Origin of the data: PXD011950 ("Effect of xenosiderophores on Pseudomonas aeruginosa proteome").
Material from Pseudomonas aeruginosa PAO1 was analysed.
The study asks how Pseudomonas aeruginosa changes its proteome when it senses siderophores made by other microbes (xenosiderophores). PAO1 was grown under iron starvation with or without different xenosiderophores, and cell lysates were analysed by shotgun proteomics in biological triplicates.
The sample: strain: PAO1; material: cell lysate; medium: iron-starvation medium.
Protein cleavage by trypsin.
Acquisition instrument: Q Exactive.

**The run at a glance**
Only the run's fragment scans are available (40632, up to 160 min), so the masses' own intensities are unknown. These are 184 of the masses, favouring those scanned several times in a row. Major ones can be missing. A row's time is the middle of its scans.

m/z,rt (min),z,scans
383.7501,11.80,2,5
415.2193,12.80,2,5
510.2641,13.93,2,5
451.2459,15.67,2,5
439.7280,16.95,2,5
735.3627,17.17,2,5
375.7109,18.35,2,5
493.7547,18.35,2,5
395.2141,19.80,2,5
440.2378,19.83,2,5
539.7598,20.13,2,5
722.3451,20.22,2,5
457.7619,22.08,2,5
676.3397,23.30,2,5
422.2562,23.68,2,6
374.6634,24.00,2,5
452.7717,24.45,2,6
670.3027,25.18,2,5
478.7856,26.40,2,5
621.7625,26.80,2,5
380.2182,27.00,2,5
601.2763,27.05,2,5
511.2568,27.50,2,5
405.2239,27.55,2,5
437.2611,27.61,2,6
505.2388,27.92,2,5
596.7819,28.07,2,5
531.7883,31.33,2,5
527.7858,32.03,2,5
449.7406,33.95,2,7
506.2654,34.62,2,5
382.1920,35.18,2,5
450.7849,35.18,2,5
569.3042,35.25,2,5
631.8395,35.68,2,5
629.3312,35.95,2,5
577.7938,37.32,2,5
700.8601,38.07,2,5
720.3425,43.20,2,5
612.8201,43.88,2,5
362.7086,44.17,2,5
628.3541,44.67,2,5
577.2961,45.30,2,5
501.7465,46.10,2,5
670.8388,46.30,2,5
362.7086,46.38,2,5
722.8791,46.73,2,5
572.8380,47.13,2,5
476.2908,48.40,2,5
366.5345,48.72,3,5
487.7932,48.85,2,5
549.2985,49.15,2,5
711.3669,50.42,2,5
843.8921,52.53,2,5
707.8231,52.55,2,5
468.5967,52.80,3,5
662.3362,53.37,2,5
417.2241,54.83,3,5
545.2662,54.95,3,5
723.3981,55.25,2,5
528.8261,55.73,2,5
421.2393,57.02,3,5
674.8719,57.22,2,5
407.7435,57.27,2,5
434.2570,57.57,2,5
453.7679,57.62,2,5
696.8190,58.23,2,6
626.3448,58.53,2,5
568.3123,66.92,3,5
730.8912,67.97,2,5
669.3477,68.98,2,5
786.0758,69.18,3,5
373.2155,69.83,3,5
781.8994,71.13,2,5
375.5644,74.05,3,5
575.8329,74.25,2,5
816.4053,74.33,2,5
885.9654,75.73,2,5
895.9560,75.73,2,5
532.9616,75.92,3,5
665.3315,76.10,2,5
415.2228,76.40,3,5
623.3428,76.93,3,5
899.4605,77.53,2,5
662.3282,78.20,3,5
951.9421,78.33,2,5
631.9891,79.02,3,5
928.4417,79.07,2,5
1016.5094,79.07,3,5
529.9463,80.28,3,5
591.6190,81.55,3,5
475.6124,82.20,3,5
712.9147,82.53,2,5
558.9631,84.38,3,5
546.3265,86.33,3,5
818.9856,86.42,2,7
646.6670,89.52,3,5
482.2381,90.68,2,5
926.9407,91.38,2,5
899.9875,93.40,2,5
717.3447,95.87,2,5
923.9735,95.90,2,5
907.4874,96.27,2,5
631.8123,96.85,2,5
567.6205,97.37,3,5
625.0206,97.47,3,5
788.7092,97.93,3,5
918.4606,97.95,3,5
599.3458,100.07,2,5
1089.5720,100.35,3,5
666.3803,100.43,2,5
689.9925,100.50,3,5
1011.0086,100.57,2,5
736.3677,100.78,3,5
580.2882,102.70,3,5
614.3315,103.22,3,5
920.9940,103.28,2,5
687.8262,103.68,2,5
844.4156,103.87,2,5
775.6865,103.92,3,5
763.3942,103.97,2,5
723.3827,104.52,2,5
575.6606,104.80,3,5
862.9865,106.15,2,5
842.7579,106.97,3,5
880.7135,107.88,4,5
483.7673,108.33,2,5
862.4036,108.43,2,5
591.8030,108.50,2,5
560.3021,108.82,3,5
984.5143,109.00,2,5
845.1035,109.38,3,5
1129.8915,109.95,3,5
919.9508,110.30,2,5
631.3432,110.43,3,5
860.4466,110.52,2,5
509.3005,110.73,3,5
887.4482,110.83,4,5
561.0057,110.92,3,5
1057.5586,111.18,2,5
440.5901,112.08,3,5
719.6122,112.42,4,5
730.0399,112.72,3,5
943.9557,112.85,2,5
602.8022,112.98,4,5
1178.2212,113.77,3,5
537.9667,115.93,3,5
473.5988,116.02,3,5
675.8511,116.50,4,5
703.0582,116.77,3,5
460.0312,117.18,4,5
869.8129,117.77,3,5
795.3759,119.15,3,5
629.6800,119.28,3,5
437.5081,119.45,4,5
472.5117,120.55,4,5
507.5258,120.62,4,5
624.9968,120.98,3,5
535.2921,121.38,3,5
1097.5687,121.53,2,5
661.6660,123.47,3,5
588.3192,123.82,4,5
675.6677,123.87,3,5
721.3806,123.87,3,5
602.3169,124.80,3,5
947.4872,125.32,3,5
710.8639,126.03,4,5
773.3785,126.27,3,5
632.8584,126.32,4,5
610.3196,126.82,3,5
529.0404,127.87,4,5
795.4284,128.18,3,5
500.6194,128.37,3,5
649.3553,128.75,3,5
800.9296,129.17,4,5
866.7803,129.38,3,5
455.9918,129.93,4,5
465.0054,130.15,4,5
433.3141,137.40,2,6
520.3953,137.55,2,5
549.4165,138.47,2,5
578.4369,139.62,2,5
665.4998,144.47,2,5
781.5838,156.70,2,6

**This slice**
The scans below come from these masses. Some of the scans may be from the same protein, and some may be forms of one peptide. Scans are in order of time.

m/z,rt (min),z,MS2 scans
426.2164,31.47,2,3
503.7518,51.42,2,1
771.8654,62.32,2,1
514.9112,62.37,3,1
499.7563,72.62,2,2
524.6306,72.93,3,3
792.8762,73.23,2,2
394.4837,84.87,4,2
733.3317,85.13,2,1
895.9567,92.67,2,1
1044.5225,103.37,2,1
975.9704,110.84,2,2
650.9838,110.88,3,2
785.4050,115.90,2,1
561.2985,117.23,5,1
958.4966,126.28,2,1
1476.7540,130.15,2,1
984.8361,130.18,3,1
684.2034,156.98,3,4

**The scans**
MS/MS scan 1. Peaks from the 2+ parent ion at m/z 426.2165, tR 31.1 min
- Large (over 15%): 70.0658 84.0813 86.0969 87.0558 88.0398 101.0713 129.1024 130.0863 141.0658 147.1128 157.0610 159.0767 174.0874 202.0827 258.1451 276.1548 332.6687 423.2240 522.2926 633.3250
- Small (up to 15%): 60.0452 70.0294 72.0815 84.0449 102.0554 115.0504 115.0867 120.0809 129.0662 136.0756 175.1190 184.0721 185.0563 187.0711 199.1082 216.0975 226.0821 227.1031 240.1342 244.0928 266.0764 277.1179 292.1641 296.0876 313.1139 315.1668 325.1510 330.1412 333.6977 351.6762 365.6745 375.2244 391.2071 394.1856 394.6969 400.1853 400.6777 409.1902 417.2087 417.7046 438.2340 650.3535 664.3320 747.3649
Rank 1: NSQVFEK
Probability correct: 0.99
Other contenders: none in contention
Protein: Amino-acid acetyltransferase (argA, P22567)
Fragment annotation:
- 60.0452: imm(S)
- 72.0815: imm(V)
- 84.0449: imm(E-H2O)
- 84.0813: imm(K-NH3)
- 87.0558: a1
- 101.0713: imm(Q)
- 102.0554: imm(E)
- 120.0809: imm(F)
- 129.1024: y1-H2O
- 130.0863: y1-NH3
- 147.1128: y1
- 174.0874: a2
- 184.0721: b2-H2O
- 185.0563: b2-NH3
- 202.0827: b2
- 216.0975: int(SQ)
- 258.1451: y2-H2O
- 276.1548: y2
- 277.1179: int(FE)
- 313.1139: b3-NH3
- 315.1668: int(SQV)
- 330.1412: b3
- 417.2087: parent-H2O++
- 417.7046: parent-NH3++
- 423.2240: y3
- 522.2926: y4
- 633.3250: y5-NH3
- 650.3535: y5

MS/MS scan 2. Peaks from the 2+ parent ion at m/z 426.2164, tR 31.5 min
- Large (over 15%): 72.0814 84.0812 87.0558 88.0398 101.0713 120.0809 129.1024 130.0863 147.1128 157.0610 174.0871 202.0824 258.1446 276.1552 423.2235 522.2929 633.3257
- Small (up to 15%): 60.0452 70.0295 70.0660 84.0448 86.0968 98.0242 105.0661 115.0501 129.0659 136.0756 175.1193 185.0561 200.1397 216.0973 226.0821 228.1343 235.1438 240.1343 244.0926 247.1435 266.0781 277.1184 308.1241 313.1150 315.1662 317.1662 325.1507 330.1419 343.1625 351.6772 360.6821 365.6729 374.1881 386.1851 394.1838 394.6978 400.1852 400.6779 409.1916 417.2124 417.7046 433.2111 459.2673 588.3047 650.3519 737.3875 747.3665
Same precursor as scan 1 and at about the same time. Recurring here: that scan's b2, b3, y1, y2, y3, y4 and y5.
Rank 1: NSQVFEK
Probability correct: 0.99
Other contenders: none in contention
Protein: Amino-acid acetyltransferase (argA, P22567)
Fragment annotation:
- 60.0452: imm(S)
- 72.0814: imm(V)
- 84.0448: imm(E-H2O)
- 84.0812: imm(K-NH3)
- 87.0558: a1
- 101.0713: imm(Q)
- 120.0809: imm(F)
- 129.1024: y1-H2O
- 130.0863: y1-NH3
- 147.1128: y1
- 174.0871: a2
- 185.0561: b2-NH3
- 200.1397: int(QV-CO)
- 202.0824: b2
- 216.0973: int(SQ)
- 228.1343: int(QV)
- 247.1435: int(VF)
- 258.1446: y2-H2O
- 276.1552: y2
- 277.1184: int(FE)
- 313.1150: b3-NH3
- 315.1662: int(SQV)
- 317.1662: y5-NH3++
- 330.1419: b3
- 360.6821: y6-NH3++
- 417.2124: parent-H2O++
- 417.7046: parent-NH3++
- 423.2235: y3
- 522.2929: y4
- 633.3257: y5-NH3
- 650.3519: y5
- 737.3875: y6

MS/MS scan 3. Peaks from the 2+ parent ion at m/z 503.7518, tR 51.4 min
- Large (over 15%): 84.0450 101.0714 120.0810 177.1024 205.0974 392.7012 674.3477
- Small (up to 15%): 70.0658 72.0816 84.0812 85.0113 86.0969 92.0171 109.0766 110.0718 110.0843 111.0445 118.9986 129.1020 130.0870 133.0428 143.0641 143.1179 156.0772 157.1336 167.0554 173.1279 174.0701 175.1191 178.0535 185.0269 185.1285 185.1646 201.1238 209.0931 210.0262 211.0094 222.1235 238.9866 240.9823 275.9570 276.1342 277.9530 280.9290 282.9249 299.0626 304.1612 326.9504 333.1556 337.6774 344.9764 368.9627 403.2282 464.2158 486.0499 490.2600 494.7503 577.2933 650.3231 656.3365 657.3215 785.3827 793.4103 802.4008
Rank 1: GFQPSSVER
Probability correct: 0.99
Other contenders: none in contention
Protein: Amino-acid acetyltransferase (argA, P22567)
Fragment annotation:
- 70.0658: imm(P)
- 72.0816: imm(V)
- 84.0450: imm(E-H2O)
- 101.0714: imm(Q)
- 120.0810: imm(F)
- 175.1191: y1
- 177.1024: a2
- 205.0974: b2
- 276.1342: int(FQ)
- 304.1612: y2
- 333.1556: b3
- 337.6774: y6++
- 392.7012: y7-H2O++
- 403.2282: y3
- 490.2600: y4
- 494.7503: parent-H2O++
- 577.2933: y5
- 656.3365: y6-H2O
- 657.3215: y6-NH3
- 674.3477: y6
- 785.3827: y7-NH3
- 802.4008: y7

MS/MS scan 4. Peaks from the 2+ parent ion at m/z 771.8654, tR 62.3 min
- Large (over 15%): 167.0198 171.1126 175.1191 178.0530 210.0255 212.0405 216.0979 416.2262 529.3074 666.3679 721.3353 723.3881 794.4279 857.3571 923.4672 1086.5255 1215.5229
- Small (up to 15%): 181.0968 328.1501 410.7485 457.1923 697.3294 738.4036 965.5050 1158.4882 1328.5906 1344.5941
Rank 1: TPEEYEAGHLPGSR
Probability correct: 0.99
Other contenders: none in contention
Protein: Probable thiosulfate sulfurtransferase (PA2603, Q9I0N4)
Fragment annotation:
- 171.1126: a2
- 175.1191: y1
- 181.0968: b2-H2O
- 328.1501: b3
- 416.2262: y4
- 457.1923: b4
- 529.3074: y5
- 666.3679: y6
- 721.3353: y13++
- 723.3881: y7
- 794.4279: y8
- 923.4672: y9
- 1086.5255: y10
Another precursor seems to contribute: SQLGDSVC[Carbamidomethyl]SNTGYR, charge 2, m/z 772.34; its peaks: b2 216.0979, y6 697.3294, y7 857.3571, y10 1158.4882, y12 1328.5906

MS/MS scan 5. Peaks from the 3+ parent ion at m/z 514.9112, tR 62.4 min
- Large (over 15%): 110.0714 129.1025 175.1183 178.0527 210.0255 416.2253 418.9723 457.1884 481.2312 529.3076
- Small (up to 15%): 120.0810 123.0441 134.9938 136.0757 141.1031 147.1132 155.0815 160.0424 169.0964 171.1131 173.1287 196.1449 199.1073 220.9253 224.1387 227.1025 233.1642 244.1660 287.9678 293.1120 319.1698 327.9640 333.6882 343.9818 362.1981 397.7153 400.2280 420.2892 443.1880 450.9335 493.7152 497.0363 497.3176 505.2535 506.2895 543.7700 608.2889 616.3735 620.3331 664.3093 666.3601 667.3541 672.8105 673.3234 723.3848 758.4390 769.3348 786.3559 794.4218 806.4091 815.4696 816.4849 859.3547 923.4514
Same neutral mass as scan 4, at another charge and at about the same time. Shared peaks include scan 4's b4, y1, y4, y5, y6, y7, y8 and y9.
Rank 1: TPEEYEAGHLPGSR
Probability correct: 0.99
Other contenders: none in contention
Protein: Probable thiosulfate sulfurtransferase (PA2603, Q9I0N4)
Fragment annotation:
- 110.0714: imm(H)
- 136.0757: imm(Y)
- 155.0815: int(PG)
- 171.1131: a2
- 175.1183: y1
- 199.1073: b2
- 227.1025: int(PE)
- 293.1120: int(EY)
- 319.1698: y3
- 333.6882: y6++
- 362.1981: y7++
- 397.7153: y8++
- 416.2253: y4
- 457.1884: b4
- 529.3076: y5
- 543.7700: y10++
- 608.2889: y11++
- 664.3093: y12-NH3++
- 666.3601: y6
- 672.8105: y12++
- 723.3848: y7
- 794.4218: y8
- 859.3547: b8-H2O
- 923.4514: y9

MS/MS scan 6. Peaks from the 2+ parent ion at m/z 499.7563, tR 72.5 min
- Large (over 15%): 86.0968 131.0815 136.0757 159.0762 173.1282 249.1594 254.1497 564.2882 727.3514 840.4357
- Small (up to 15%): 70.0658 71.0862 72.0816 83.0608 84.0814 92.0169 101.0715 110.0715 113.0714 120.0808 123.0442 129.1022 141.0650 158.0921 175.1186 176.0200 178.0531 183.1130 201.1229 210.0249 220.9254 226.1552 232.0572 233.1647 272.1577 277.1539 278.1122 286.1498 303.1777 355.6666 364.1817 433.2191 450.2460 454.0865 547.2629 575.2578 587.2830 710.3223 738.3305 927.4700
Rank 1: ASLYNFQR
Probability correct: 0.99
Other contenders: none in contention
Protein: Amino-acid acetyltransferase (argA, P22567)
Fragment annotation:
- 86.0968: imm(L/I)
- 101.0715: imm(Q)
- 120.0808: imm(F)
- 131.0815: a2
- 136.0757: imm(Y)
- 141.0650: b2-H2O
- 158.0921: y1-NH3
- 159.0762: b2
- 173.1282: int(SL-CO)
- 175.1186: y1
- 183.1130: int(SL-H2O)
- 201.1229: int(SL)
- 249.1594: int(LY-CO)
- 254.1497: b3-H2O
- 272.1577: b3
- 277.1539: int(LY)
- 278.1122: int(YN)
- 286.1498: y2-NH3
- 303.1777: y2
- 355.6666: y5-NH3++
- 364.1817: y5++
- 433.2191: y3-NH3
- 450.2460: y3
- 547.2629: y4-NH3
- 564.2882: y4
- 710.3223: y5-NH3
- 727.3514: y5
- 840.4357: y6
- 927.4700: y7

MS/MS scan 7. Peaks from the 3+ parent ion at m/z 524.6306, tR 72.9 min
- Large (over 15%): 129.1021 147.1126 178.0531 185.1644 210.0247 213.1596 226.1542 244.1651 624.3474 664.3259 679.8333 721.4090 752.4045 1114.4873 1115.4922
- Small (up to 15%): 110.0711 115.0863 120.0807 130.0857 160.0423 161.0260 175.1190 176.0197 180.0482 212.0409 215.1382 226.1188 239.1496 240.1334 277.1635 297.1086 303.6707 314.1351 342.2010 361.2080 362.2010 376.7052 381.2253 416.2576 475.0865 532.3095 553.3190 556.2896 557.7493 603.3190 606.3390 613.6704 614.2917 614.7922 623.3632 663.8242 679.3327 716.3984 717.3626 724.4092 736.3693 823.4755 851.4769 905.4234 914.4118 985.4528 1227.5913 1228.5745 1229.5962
Rank 1: ELRPQQVPAHLQR
Probability correct: 0.99
Other contenders: none in contention
Protein: Amino-acid acetyltransferase (argA, P22567)
Fragment annotation:
- 110.0711: imm(H)
- 175.1190: y1
- 215.1382: a2
- 240.1334: b4-NH3++
- 277.1635: y4++
- 303.6707: b5-H2O++
- 361.2080: y6++
- 376.7052: b6++
- 381.2253: b3-H2O
- 416.2576: y3
- 553.3190: y4
- 606.3390: b5-H2O
- 624.3474: b5
- 721.4090: y6
- 724.4092: a6
- 752.4045: b6
- 823.4755: a7
- 851.4769: b7

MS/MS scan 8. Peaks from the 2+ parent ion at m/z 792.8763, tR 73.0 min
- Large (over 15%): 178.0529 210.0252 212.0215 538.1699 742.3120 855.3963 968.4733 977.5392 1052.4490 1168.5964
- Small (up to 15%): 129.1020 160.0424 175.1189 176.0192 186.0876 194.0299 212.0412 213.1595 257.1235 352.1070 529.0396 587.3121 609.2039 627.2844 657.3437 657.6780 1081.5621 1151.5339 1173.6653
Rank 1: ANAC[Carbamidomethyl]SLLIDEHGER
Probability correct: 0.99
Other contenders: none in contention
Protein: CN hydrolase domain-containing protein (ALP65_01202, A0A3M5D5I1)
Fragment annotation:
- 175.1189: y1
- 186.0876: b2
- 257.1235: b3
- 627.2844: y5
- 742.3120: y6
- 855.3963: y7
- 968.4733: y8
- 1081.5621: y9
- 1168.5964: y10

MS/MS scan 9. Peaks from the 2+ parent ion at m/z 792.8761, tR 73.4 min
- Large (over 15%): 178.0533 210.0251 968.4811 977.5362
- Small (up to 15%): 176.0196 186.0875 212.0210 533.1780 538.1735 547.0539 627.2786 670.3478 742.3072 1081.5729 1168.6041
The same precursor as scan 8 and at about the same time. The peaks in common include that scan's b2, y5, y6, y8, y9 and y10.
Rank 1: ANAC[Carbamidomethyl]SLLIDEHGER
Probability correct: 0.90
Other contenders: none in contention
Protein: CN hydrolase domain-containing protein (ALP65_01202, A0A3M5D5I1)
Fragment annotation:
- 186.0875: b2
- 627.2786: y5
- 742.3072: y6
- 968.4811: y8
- 1081.5729: y9
- 1168.6041: y10

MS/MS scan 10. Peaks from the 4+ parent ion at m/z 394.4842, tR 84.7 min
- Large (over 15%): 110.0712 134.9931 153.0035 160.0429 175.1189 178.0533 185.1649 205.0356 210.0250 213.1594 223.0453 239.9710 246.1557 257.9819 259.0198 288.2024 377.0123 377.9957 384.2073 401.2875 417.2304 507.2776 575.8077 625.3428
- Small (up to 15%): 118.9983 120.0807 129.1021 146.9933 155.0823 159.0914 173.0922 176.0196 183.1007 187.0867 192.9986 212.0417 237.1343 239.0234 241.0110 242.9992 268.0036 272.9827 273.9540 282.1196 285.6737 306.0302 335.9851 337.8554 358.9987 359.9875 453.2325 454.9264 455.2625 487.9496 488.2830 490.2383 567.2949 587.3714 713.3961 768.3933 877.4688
Rank 1: LVLVHGSRPQIEAR
Probability correct: 0.99
Other contenders: none in contention
Protein: Amino-acid acetyltransferase (argA, P22567)
Fragment annotation:
- 110.0712: imm(H)
- 175.1189: y1
- 185.1649: a2
- 213.1594: b2
- 237.1343: int(VH)
- 246.1557: y2
- 282.1196: int(HGS)
- 384.2073: y10+++
- 417.2304: y11+++
- 454.9264: y12+++
- 455.2625: y12+++ isotope
- 487.9496: y13+++
- 488.2830: y4
- 507.2776: y9++
- 567.2949: y10-NH3++
- 575.8077: y10++
- 625.3428: y11++
- 713.3961: y6

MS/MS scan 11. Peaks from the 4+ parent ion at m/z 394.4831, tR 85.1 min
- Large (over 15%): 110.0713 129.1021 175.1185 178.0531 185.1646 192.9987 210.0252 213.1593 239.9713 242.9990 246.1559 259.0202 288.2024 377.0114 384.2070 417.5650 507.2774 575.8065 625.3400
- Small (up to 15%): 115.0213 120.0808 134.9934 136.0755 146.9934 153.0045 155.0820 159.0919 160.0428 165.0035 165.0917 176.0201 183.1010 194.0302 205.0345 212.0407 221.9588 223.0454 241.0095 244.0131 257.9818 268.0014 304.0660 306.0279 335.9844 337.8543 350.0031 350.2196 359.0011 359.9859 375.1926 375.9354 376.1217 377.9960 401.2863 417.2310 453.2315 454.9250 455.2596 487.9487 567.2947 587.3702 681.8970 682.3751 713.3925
The same precursor as scan 10 and at about the same time. The peaks in common include scan 10's y6, y9++, y10++, y10+++, y11++, y11+++, y12+++ and y13+++.
Rank 1: LVLVHGSRPQIEAR
Probability correct: 0.99
Other contenders: none in contention
Protein: Amino-acid acetyltransferase (argA, P22567)
Fragment annotation:
- 110.0713: imm(H)
- 175.1185: y1
- 185.1646: a2
- 213.1593: b2
- 246.1559: y2
- 350.2196: int(LVH)
- 384.2070: y10+++
- 417.2310: y11+++
- 454.9250: y12+++
- 487.9487: y13+++
- 507.2774: y9++
- 567.2947: y10-NH3++
- 575.8065: y10++
- 625.3400: y11++
- 713.3925: y6

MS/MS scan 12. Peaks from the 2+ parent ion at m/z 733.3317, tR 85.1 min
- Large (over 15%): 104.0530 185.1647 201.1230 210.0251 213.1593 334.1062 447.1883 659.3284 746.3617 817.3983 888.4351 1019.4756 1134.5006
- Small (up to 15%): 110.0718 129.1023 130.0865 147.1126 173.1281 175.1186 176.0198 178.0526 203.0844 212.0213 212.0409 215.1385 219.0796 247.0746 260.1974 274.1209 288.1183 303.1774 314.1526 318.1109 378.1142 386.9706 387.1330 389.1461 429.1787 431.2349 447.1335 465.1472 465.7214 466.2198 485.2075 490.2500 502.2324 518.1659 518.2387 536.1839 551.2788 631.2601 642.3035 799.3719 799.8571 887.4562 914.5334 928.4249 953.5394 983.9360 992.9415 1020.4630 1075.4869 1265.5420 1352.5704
Rank 1: LSMDMAASPMQGAR
Probability correct: 0.99
Other contenders: none in contention
Protein: Amino-acid acetyltransferase (argA, P22567)
Fragment annotation:
- 104.0530: imm(M)
- 173.1281: a2
- 175.1186: y1
- 201.1230: b2
- 203.0844: int(MA)
- 219.0796: int(SM)
- 247.0746: int(MD)
- 274.1209: int(MAA)
- 303.1774: y3
- 314.1526: b3-H2O
- 318.1109: int(DMA)
- 334.1062: int(SMD)
- 378.1142: int(MDM)
- 389.1461: int(DMAA)
- 429.1787: b4-H2O
- 431.2349: y4
- 447.1883: b4
- 465.1472: int(SMDM)
- 631.2601: b6-H2O
- 642.3035: y6-NH3
- 659.3284: y6
- 746.3617: y7
- 817.3983: y8
- 888.4351: y9
- 1019.4756: y10
- 1134.5006: y11
- 1265.5420: y12
- 1352.5704: y13

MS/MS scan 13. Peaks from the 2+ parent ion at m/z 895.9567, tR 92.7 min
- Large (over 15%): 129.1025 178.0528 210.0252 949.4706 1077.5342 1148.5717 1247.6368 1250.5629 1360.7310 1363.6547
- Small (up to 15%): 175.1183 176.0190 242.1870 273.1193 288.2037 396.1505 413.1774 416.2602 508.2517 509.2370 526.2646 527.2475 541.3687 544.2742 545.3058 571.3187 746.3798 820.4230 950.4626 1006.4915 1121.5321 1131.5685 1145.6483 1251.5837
Rank 1: TGNGTLVAQEQFEQLR
Probability correct: 0.99
Other contenders: none in contention
Protein: Amino-acid acetyltransferase (argA, P22567)
Fragment annotation:
- 175.1183: y1
- 273.1193: b3
- 288.2037: y2
- 413.1774: b5-H2O
- 416.2602: y3
- 526.2646: b6-H2O
- 527.2475: b6-NH3
- 544.2742: b6
- 545.3058: y4
- 820.4230: y6
- 949.4706: y7
- 1077.5342: y8
- 1148.5717: y9
- 1247.6368: y10
- 1360.7310: y11

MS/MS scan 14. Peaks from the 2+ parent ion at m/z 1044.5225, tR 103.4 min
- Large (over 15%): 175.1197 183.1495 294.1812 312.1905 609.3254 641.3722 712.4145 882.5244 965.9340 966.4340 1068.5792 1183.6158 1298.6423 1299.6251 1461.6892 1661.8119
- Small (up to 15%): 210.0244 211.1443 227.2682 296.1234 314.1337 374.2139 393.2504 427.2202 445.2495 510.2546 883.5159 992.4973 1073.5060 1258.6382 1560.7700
Rank 1: DTPITVYDDGEGLAPVAAQR
Probability correct: 0.90
Other contenders: none in contention
Protein: Probable thiosulfate sulfurtransferase (PA2603, Q9I0N4)
Fragment annotation:
- 175.1197: y1
- 183.1495: int(PI-CO)
- 211.1443: int(PI)
- 294.1812: int(TPI-H2O)
- 296.1234: b3-H2O
- 312.1905: int(TPI)
- 314.1337: b3
- 374.2139: y3
- 427.2202: b4
- 445.2495: y4
- 510.2546: b5-H2O
- 609.3254: b6-H2O
- 641.3722: y6
- 712.4145: y7
- 882.5244: y9
- 1068.5792: y11
- 1183.6158: y12
- 1298.6423: y13
- 1461.6892: y14
- 1560.7700: y15
- 1661.8119: y16

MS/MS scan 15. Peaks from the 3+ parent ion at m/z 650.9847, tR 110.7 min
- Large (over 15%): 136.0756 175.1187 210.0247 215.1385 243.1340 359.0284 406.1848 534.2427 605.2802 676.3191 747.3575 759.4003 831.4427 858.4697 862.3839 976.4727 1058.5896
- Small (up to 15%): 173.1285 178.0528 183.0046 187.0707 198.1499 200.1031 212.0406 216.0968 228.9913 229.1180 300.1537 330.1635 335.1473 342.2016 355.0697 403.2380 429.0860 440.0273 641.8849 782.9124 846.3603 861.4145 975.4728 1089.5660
Rank 1: LGNSYQAELLDAAAQAC[Carbamidomethyl]R
Probability correct: 0.99
Other contenders: none in contention
Protein: Amino-acid acetyltransferase (argA, P22567)
Fragment annotation:
- 136.0756: imm(Y)
- 175.1187: y1
- 187.0707: int(DA)
- 200.1031: int(QA)
- 215.1385: int(EL-CO)
- 229.1180: int(LD)
- 243.1340: int(EL)
- 300.1537: int(LDA)
- 335.1473: y2
- 342.2016: int(LLD)
- 406.1848: y3
- 534.2427: y4
- 605.2802: y5
- 676.3191: y6
- 747.3575: y7
- 846.3603: b8-NH3
- 862.3839: y8
- 975.4728: y9
- 976.4727: b9
- 1089.5660: b10

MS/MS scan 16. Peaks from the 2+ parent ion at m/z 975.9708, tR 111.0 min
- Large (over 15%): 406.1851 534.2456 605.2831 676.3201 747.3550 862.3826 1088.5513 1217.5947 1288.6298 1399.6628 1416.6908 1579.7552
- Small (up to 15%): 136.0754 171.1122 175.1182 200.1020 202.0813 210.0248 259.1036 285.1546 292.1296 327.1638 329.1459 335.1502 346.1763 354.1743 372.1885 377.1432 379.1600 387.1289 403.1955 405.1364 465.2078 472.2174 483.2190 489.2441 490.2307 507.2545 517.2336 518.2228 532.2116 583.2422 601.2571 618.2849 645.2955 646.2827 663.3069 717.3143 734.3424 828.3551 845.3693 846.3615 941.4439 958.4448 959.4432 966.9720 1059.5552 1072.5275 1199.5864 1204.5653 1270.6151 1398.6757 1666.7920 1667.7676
The same neutral mass as scan 15, in a different charge state and at about the same time. The peaks in common include scan 15's y1, y2, y3, y4, y5, y6, y7 and y8.
Rank 1: LGNSYQAELLDAAAQAC[Carbamidomethyl]R
Probability correct: 0.99
Other contenders: none in contention
Protein: Amino-acid acetyltransferase (argA, P22567)
Fragment annotation:
- 136.0754: imm(Y)
- 171.1122: b2
- 175.1182: y1
- 200.1020: int(QA)
- 202.0813: int(NS)
- 259.1036: int(GNS)
- 285.1546: b3
- 292.1296: int(YQ)
- 329.1459: int(QAE)
- 335.1502: y2
- 354.1743: b4-H2O
- 372.1885: b4
- 379.1600: int(SYQ)
- 406.1851: y3
- 517.2336: b5-H2O
- 518.2228: b5-NH3
- 534.2456: y4
- 605.2831: y5
- 645.2955: b6-H2O
- 646.2827: b6-NH3
- 663.3069: b6
- 676.3201: y6
- 717.3143: b7-NH3
- 734.3424: b7
- 747.3550: y7
- 845.3693: b8-H2O
- 846.3615: b8-NH3
- 862.3826: y8
- 959.4432: b9-NH3
- 966.9720: parent-H2O++
- 1072.5275: b10-NH3
- 1088.5513: y10
- 1199.5864: y11-H2O
- 1217.5947: y11
- 1270.6151: y12-H2O
- 1288.6298: y12
- 1398.6757: y13-H2O
- 1416.6908: y13
- 1579.7552: y14
- 1666.7920: y15

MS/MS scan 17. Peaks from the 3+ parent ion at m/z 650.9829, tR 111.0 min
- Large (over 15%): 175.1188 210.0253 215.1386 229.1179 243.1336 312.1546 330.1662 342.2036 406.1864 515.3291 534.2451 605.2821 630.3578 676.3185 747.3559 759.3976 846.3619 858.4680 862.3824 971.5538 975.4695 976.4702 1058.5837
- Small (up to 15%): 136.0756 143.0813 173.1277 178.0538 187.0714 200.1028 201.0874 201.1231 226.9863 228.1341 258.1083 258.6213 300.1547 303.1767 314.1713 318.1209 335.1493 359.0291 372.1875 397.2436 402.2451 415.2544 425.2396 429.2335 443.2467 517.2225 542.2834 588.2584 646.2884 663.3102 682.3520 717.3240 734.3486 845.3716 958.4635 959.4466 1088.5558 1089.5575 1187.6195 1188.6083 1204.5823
The same neutral mass as scan 16, at another charge and at about the same time. Recurring here: that scan's y2, y3, y4, y5, y6, y7, y8 and y10.
Rank 1: LGNSYQAELLDAAAQAC[Carbamidomethyl]R
Probability correct: 0.99
Other contenders: none in contention
Protein: Amino-acid acetyltransferase (argA, P22567)
Fragment annotation:
- 136.0756: imm(Y)
- 143.0813: int(AA)
- 175.1188: y1
- 187.0714: int(DA)
- 200.1028: int(QA)
- 201.0874: int(AE)
- 201.1231: int(LD-CO)
- 215.1386: int(EL-CO)
- 229.1179: int(LD)
- 243.1336: int(EL)
- 258.1083: int(DAA)
- 300.1547: int(LDA)
- 314.1713: int(AEL)
- 318.1209: y2-NH3
- 335.1493: y2
- 342.2036: int(LLD)
- 372.1875: b4
- 406.1864: y3
- 517.2225: y4-NH3
- 534.2451: y4
- 588.2584: y5-NH3
- 605.2821: y5
- 646.2884: b6-NH3
- 663.3102: b6
- 676.3185: y6
- 717.3240: b7-NH3
- 734.3486: b7
- 747.3559: y7
- 845.3716: b8-H2O
- 846.3619: b8-NH3
- 862.3824: y8
- 958.4635: b9-H2O
- 959.4466: b9-NH3
- 975.4695: y9
- 976.4702: b9
- 1088.5558: y10
- 1089.5575: b10
- 1204.5823: b11

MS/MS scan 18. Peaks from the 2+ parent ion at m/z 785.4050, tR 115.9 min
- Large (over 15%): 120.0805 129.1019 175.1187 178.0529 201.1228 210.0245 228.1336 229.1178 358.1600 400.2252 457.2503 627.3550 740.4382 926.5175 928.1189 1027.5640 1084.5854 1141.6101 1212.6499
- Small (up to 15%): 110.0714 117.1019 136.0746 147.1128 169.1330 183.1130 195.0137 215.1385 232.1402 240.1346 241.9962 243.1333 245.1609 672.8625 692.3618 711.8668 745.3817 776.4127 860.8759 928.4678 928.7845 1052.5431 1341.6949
Rank 1: DLEAGGTWLGLGPAGR
Probability correct: 0.99
Other contenders: none in contention
Protein: NRDE family protein (PA0339, Q9I6F4)
Fragment annotation:
- 175.1187: y1
- 201.1228: a2
- 215.1385: int(LE-CO)
- 228.1336: int(GLG)
- 229.1178: b2
- 232.1402: y2
- 243.1333: int(LE)
- 358.1600: b3
- 400.2252: y4
- 457.2503: y5
- 627.3550: y7
- 740.4382: y8
- 926.5175: y9
- 1027.5640: y10
- 1084.5854: y11
- 1141.6101: y12
- 1212.6499: y13
- 1341.6949: y14

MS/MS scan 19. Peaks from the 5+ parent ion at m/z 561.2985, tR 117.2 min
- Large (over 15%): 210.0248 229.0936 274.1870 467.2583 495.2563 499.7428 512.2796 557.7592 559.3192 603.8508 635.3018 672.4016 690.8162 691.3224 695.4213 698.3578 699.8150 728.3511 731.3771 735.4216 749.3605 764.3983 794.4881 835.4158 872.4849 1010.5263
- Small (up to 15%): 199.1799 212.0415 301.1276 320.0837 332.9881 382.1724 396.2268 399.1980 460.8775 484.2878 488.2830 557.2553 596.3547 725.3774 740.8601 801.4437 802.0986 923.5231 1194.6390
Rank 1: VAGGNLVTARPIGVVEGVDYHHTGEVR
Probability correct: 0.99
Other contenders: none in contention
Protein: Amino-acid acetyltransferase (argA, P22567)
Fragment annotation:
- 229.0936: int(GGN)
- 274.1870: y2
- 301.1276: int(YH)
- 382.1724: b5-NH3
- 399.1980: b5
- 484.2878: a6
- 495.2563: b6-NH3
- 499.7428: y8++
- 512.2796: b6
- 557.2553: y9++
- 557.7592: y9++ isotope
- 603.8508: b13++
- 635.3018: y11++
- 690.8162: y12-H2O++
- 698.3578: y6
- 731.3771: y20+++
- 749.3605: y13++
- 764.3983: y21+++
- 802.0986: y22+++
- 835.4158: y7
- 1010.5263: y18++

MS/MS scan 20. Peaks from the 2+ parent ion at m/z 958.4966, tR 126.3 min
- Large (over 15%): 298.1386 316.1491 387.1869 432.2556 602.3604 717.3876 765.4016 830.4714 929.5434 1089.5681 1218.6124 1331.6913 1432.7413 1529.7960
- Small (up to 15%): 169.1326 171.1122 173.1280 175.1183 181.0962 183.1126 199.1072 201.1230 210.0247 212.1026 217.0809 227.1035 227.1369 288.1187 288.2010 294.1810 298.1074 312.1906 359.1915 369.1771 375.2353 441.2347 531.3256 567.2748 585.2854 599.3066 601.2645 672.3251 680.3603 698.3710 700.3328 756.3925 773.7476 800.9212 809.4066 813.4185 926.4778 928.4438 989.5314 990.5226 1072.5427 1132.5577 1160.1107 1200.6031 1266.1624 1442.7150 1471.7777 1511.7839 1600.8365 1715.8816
Rank 1: VTDAPTLEC[Carbamidomethyl]VIDAVGSLR
Probability correct: 0.99
Other contenders: none in contention
Protein: Amino-acid acetyltransferase (argA, P22567)
Fragment annotation:
- 171.1122: int(AV)
- 173.1280: a2
- 175.1183: y1
- 181.0962: int(PT-H2O)
- 183.1126: b2-H2O
- 199.1072: int(PT)
- 201.1230: b2
- 217.0809: int(TD)
- 288.1187: int(TDA)
- 288.2010: y2
- 294.1810: int(PTL-H2O)
- 298.1386: b3-H2O
- 312.1906: int(PTL)
- 316.1491: b3
- 359.1915: a4
- 369.1771: b4-H2O
- 375.2353: y3
- 387.1869: b4
- 432.2556: y4
- 441.2347: int(PTLE)
- 531.3256: y5
- 567.2748: b6-H2O
- 585.2854: b6
- 601.2645: int(PTLEC[Carbamidomethyl])
- 602.3604: y6
- 680.3603: b7-H2O
- 698.3710: b7
- 700.3328: int(PTLEC[Carbamidomethyl]V)
- 717.3876: y7
- 756.3925: y14-H2O++
- 765.4016: y14++
- 800.9212: y15++
- 809.4066: b8-H2O
- 830.4714: y8
- 929.5434: y9
- 1072.5427: y10-NH3
- 1089.5681: y10
- 1200.6031: y11-H2O
- 1218.6124: y11
- 1331.6913: y12
- 1432.7413: y13
- 1511.7839: y14-H2O
- 1529.7960: y14
- 1600.8365: y15

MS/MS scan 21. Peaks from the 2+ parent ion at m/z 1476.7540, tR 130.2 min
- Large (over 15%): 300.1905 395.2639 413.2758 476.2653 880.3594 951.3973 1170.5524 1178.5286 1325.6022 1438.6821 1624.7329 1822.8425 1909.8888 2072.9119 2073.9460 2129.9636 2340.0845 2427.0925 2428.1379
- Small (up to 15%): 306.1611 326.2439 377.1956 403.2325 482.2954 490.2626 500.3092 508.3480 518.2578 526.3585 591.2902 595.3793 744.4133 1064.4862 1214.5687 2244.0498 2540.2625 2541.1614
Rank 1: SIVLLSPLGYSPTGEIFNLAC[Carbamidomethyl]EDVAMR
Probability correct: 0.99
Other contenders: none in contention
Protein: Amino-acid acetyltransferase (argA, P22567)
Fragment annotation:
- 300.1905: b3
- 306.1611: y2
- 326.2439: int(IVL)
- 377.1956: y3
- 395.2639: b4-H2O
- 413.2758: b4
- 476.2653: y4
- 508.3480: b5-H2O
- 518.2578: int(PLGYS)
- 526.3585: b5
- 591.2902: y5
- 595.3793: b6-H2O
- 880.3594: y7
- 951.3973: y8
- 1064.4862: y9
- 1170.5524: y21++
- 1178.5286: y10
- 1325.6022: y11
- 1438.6821: y12
- 1624.7329: y14
- 1822.8425: y16
- 1909.8888: y17
- 2072.9119: y18
- 2129.9636: y19
- 2340.0845: y21
- 2427.0925: y22

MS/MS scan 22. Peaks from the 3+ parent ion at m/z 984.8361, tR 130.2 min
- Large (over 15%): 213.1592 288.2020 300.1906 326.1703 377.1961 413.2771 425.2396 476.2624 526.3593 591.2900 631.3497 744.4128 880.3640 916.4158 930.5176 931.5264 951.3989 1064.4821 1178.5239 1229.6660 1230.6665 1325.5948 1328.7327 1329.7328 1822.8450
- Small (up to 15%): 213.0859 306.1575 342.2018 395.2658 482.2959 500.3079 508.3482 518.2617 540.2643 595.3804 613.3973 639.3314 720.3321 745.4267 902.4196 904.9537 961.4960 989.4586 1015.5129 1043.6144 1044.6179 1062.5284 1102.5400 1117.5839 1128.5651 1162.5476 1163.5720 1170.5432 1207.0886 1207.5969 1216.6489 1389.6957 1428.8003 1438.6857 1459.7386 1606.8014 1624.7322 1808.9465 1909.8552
The same neutral mass as scan 21, in a different charge state and at about the same time. The peaks in common include scan 21's y9, y10, y11, y12, y14, y16, y17 and y21++.
Rank 1: SIVLLSPLGYSPTGEIFNLAC[Carbamidomethyl]EDVAMR
Probability correct: 0.99
Other contenders: none in contention
Protein: Amino-acid acetyltransferase (argA, P22567)
Fragment annotation:
- 300.1906: b3
- 306.1575: y2
- 377.1961: y3
- 395.2658: b4-H2O
- 413.2771: b4
- 476.2624: y4
- 508.3482: b5-H2O
- 518.2617: int(PLGYS)
- 526.3593: b5
- 591.2900: y5
- 595.3804: b6-H2O
- 613.3973: b6
- 720.3321: y6
- 880.3640: y7
- 951.3989: y8
- 1043.6144: b10
- 1044.6179: b10 isotope
- 1064.4821: y9
- 1170.5432: y21++
- 1178.5239: y10
- 1325.5948: y11
- 1328.7327: b13
- 1438.6857: y12
- 1624.7322: y14
- 1822.8450: y16
- 1909.8552: y17
Another precursor seems to contribute: LVEAQSAMAMLTTFNEVNMKPIMDLR, charge 3, m/z 985.16; its peaks: b2 213.1592, y2 288.2020, b3 342.2018, y9 1117.5839, y10 1216.6489, y12 1459.7386, y13 1606.8014

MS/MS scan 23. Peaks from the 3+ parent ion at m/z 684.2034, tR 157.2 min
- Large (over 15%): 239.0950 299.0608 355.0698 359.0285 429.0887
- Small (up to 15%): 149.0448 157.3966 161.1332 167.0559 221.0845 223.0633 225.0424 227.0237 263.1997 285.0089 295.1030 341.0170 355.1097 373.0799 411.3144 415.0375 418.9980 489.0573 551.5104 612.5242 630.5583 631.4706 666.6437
Rank 1: no confident match

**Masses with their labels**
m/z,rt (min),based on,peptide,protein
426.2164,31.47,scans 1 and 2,NSQVFEK,argA
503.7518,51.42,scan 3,GFQPSSVER,argA
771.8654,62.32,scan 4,TPEEYEAGHLPGSR,Probable thiosulfate sulfurtransferase (Q9I0N4)
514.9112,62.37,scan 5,TPEEYEAGHLPGSR,Probable thiosulfate sulfurtransferase (Q9I0N4)
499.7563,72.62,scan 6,ASLYNFQR,argA
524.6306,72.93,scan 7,ELRPQQVPAHLQR,argA
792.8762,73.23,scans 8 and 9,ANAC[Carbamidomethyl]SLLIDEHGER,CN hydrolase domain-containing protein (A0A3M5D5I1)
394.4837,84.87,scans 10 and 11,LVLVHGSRPQIEAR,argA
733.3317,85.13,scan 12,LSMDMAASPMQGAR,argA
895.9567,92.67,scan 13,TGNGTLVAQEQFEQLR,argA
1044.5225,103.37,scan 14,DTPITVYDDGEGLAPVAAQR,Probable thiosulfate sulfurtransferase (Q9I0N4)
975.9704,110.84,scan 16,LGNSYQAELLDAAAQAC[Carbamidomethyl]R,argA
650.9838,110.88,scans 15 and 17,LGNSYQAELLDAAAQAC[Carbamidomethyl]R,argA
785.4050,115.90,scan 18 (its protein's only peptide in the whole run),DLEAGGTWLGLGPAGR,NRDE family protein (Q9I6F4) (rests on one peptide)
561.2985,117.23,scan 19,VAGGNLVTARPIGVVEGVDYHHTGEVR,argA
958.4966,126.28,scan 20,VTDAPTLEC[Carbamidomethyl]VIDAVGSLR,argA
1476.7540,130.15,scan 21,SIVLLSPLGYSPTGEIFNLAC[Carbamidomethyl]EDVAMR,argA
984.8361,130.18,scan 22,SIVLLSPLGYSPTGEIFNLAC[Carbamidomethyl]EDVAMR,argA
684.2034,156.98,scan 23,unknown,-

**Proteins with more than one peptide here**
- Scans 1, 2, 3, 6, 7, 10, 11, 12, 13, 15, 16, 17, 19, 20, 21 and 22: 11 peptides of Amino-acid acetyltransferase (argA, P22567). These scans cover residues 54-67, 83-100, 107-120, 123-149, 164-190, 219-249, 274-289, 402-410 and 416-430 of its 432 residues.
- Scans 4, 5 and 14: 2 peptides of Probable thiosulfate sulfurtransferase (PA2603, Q9I0N4). These scans cover residues 61-80 and 288-301 of its 527 residues.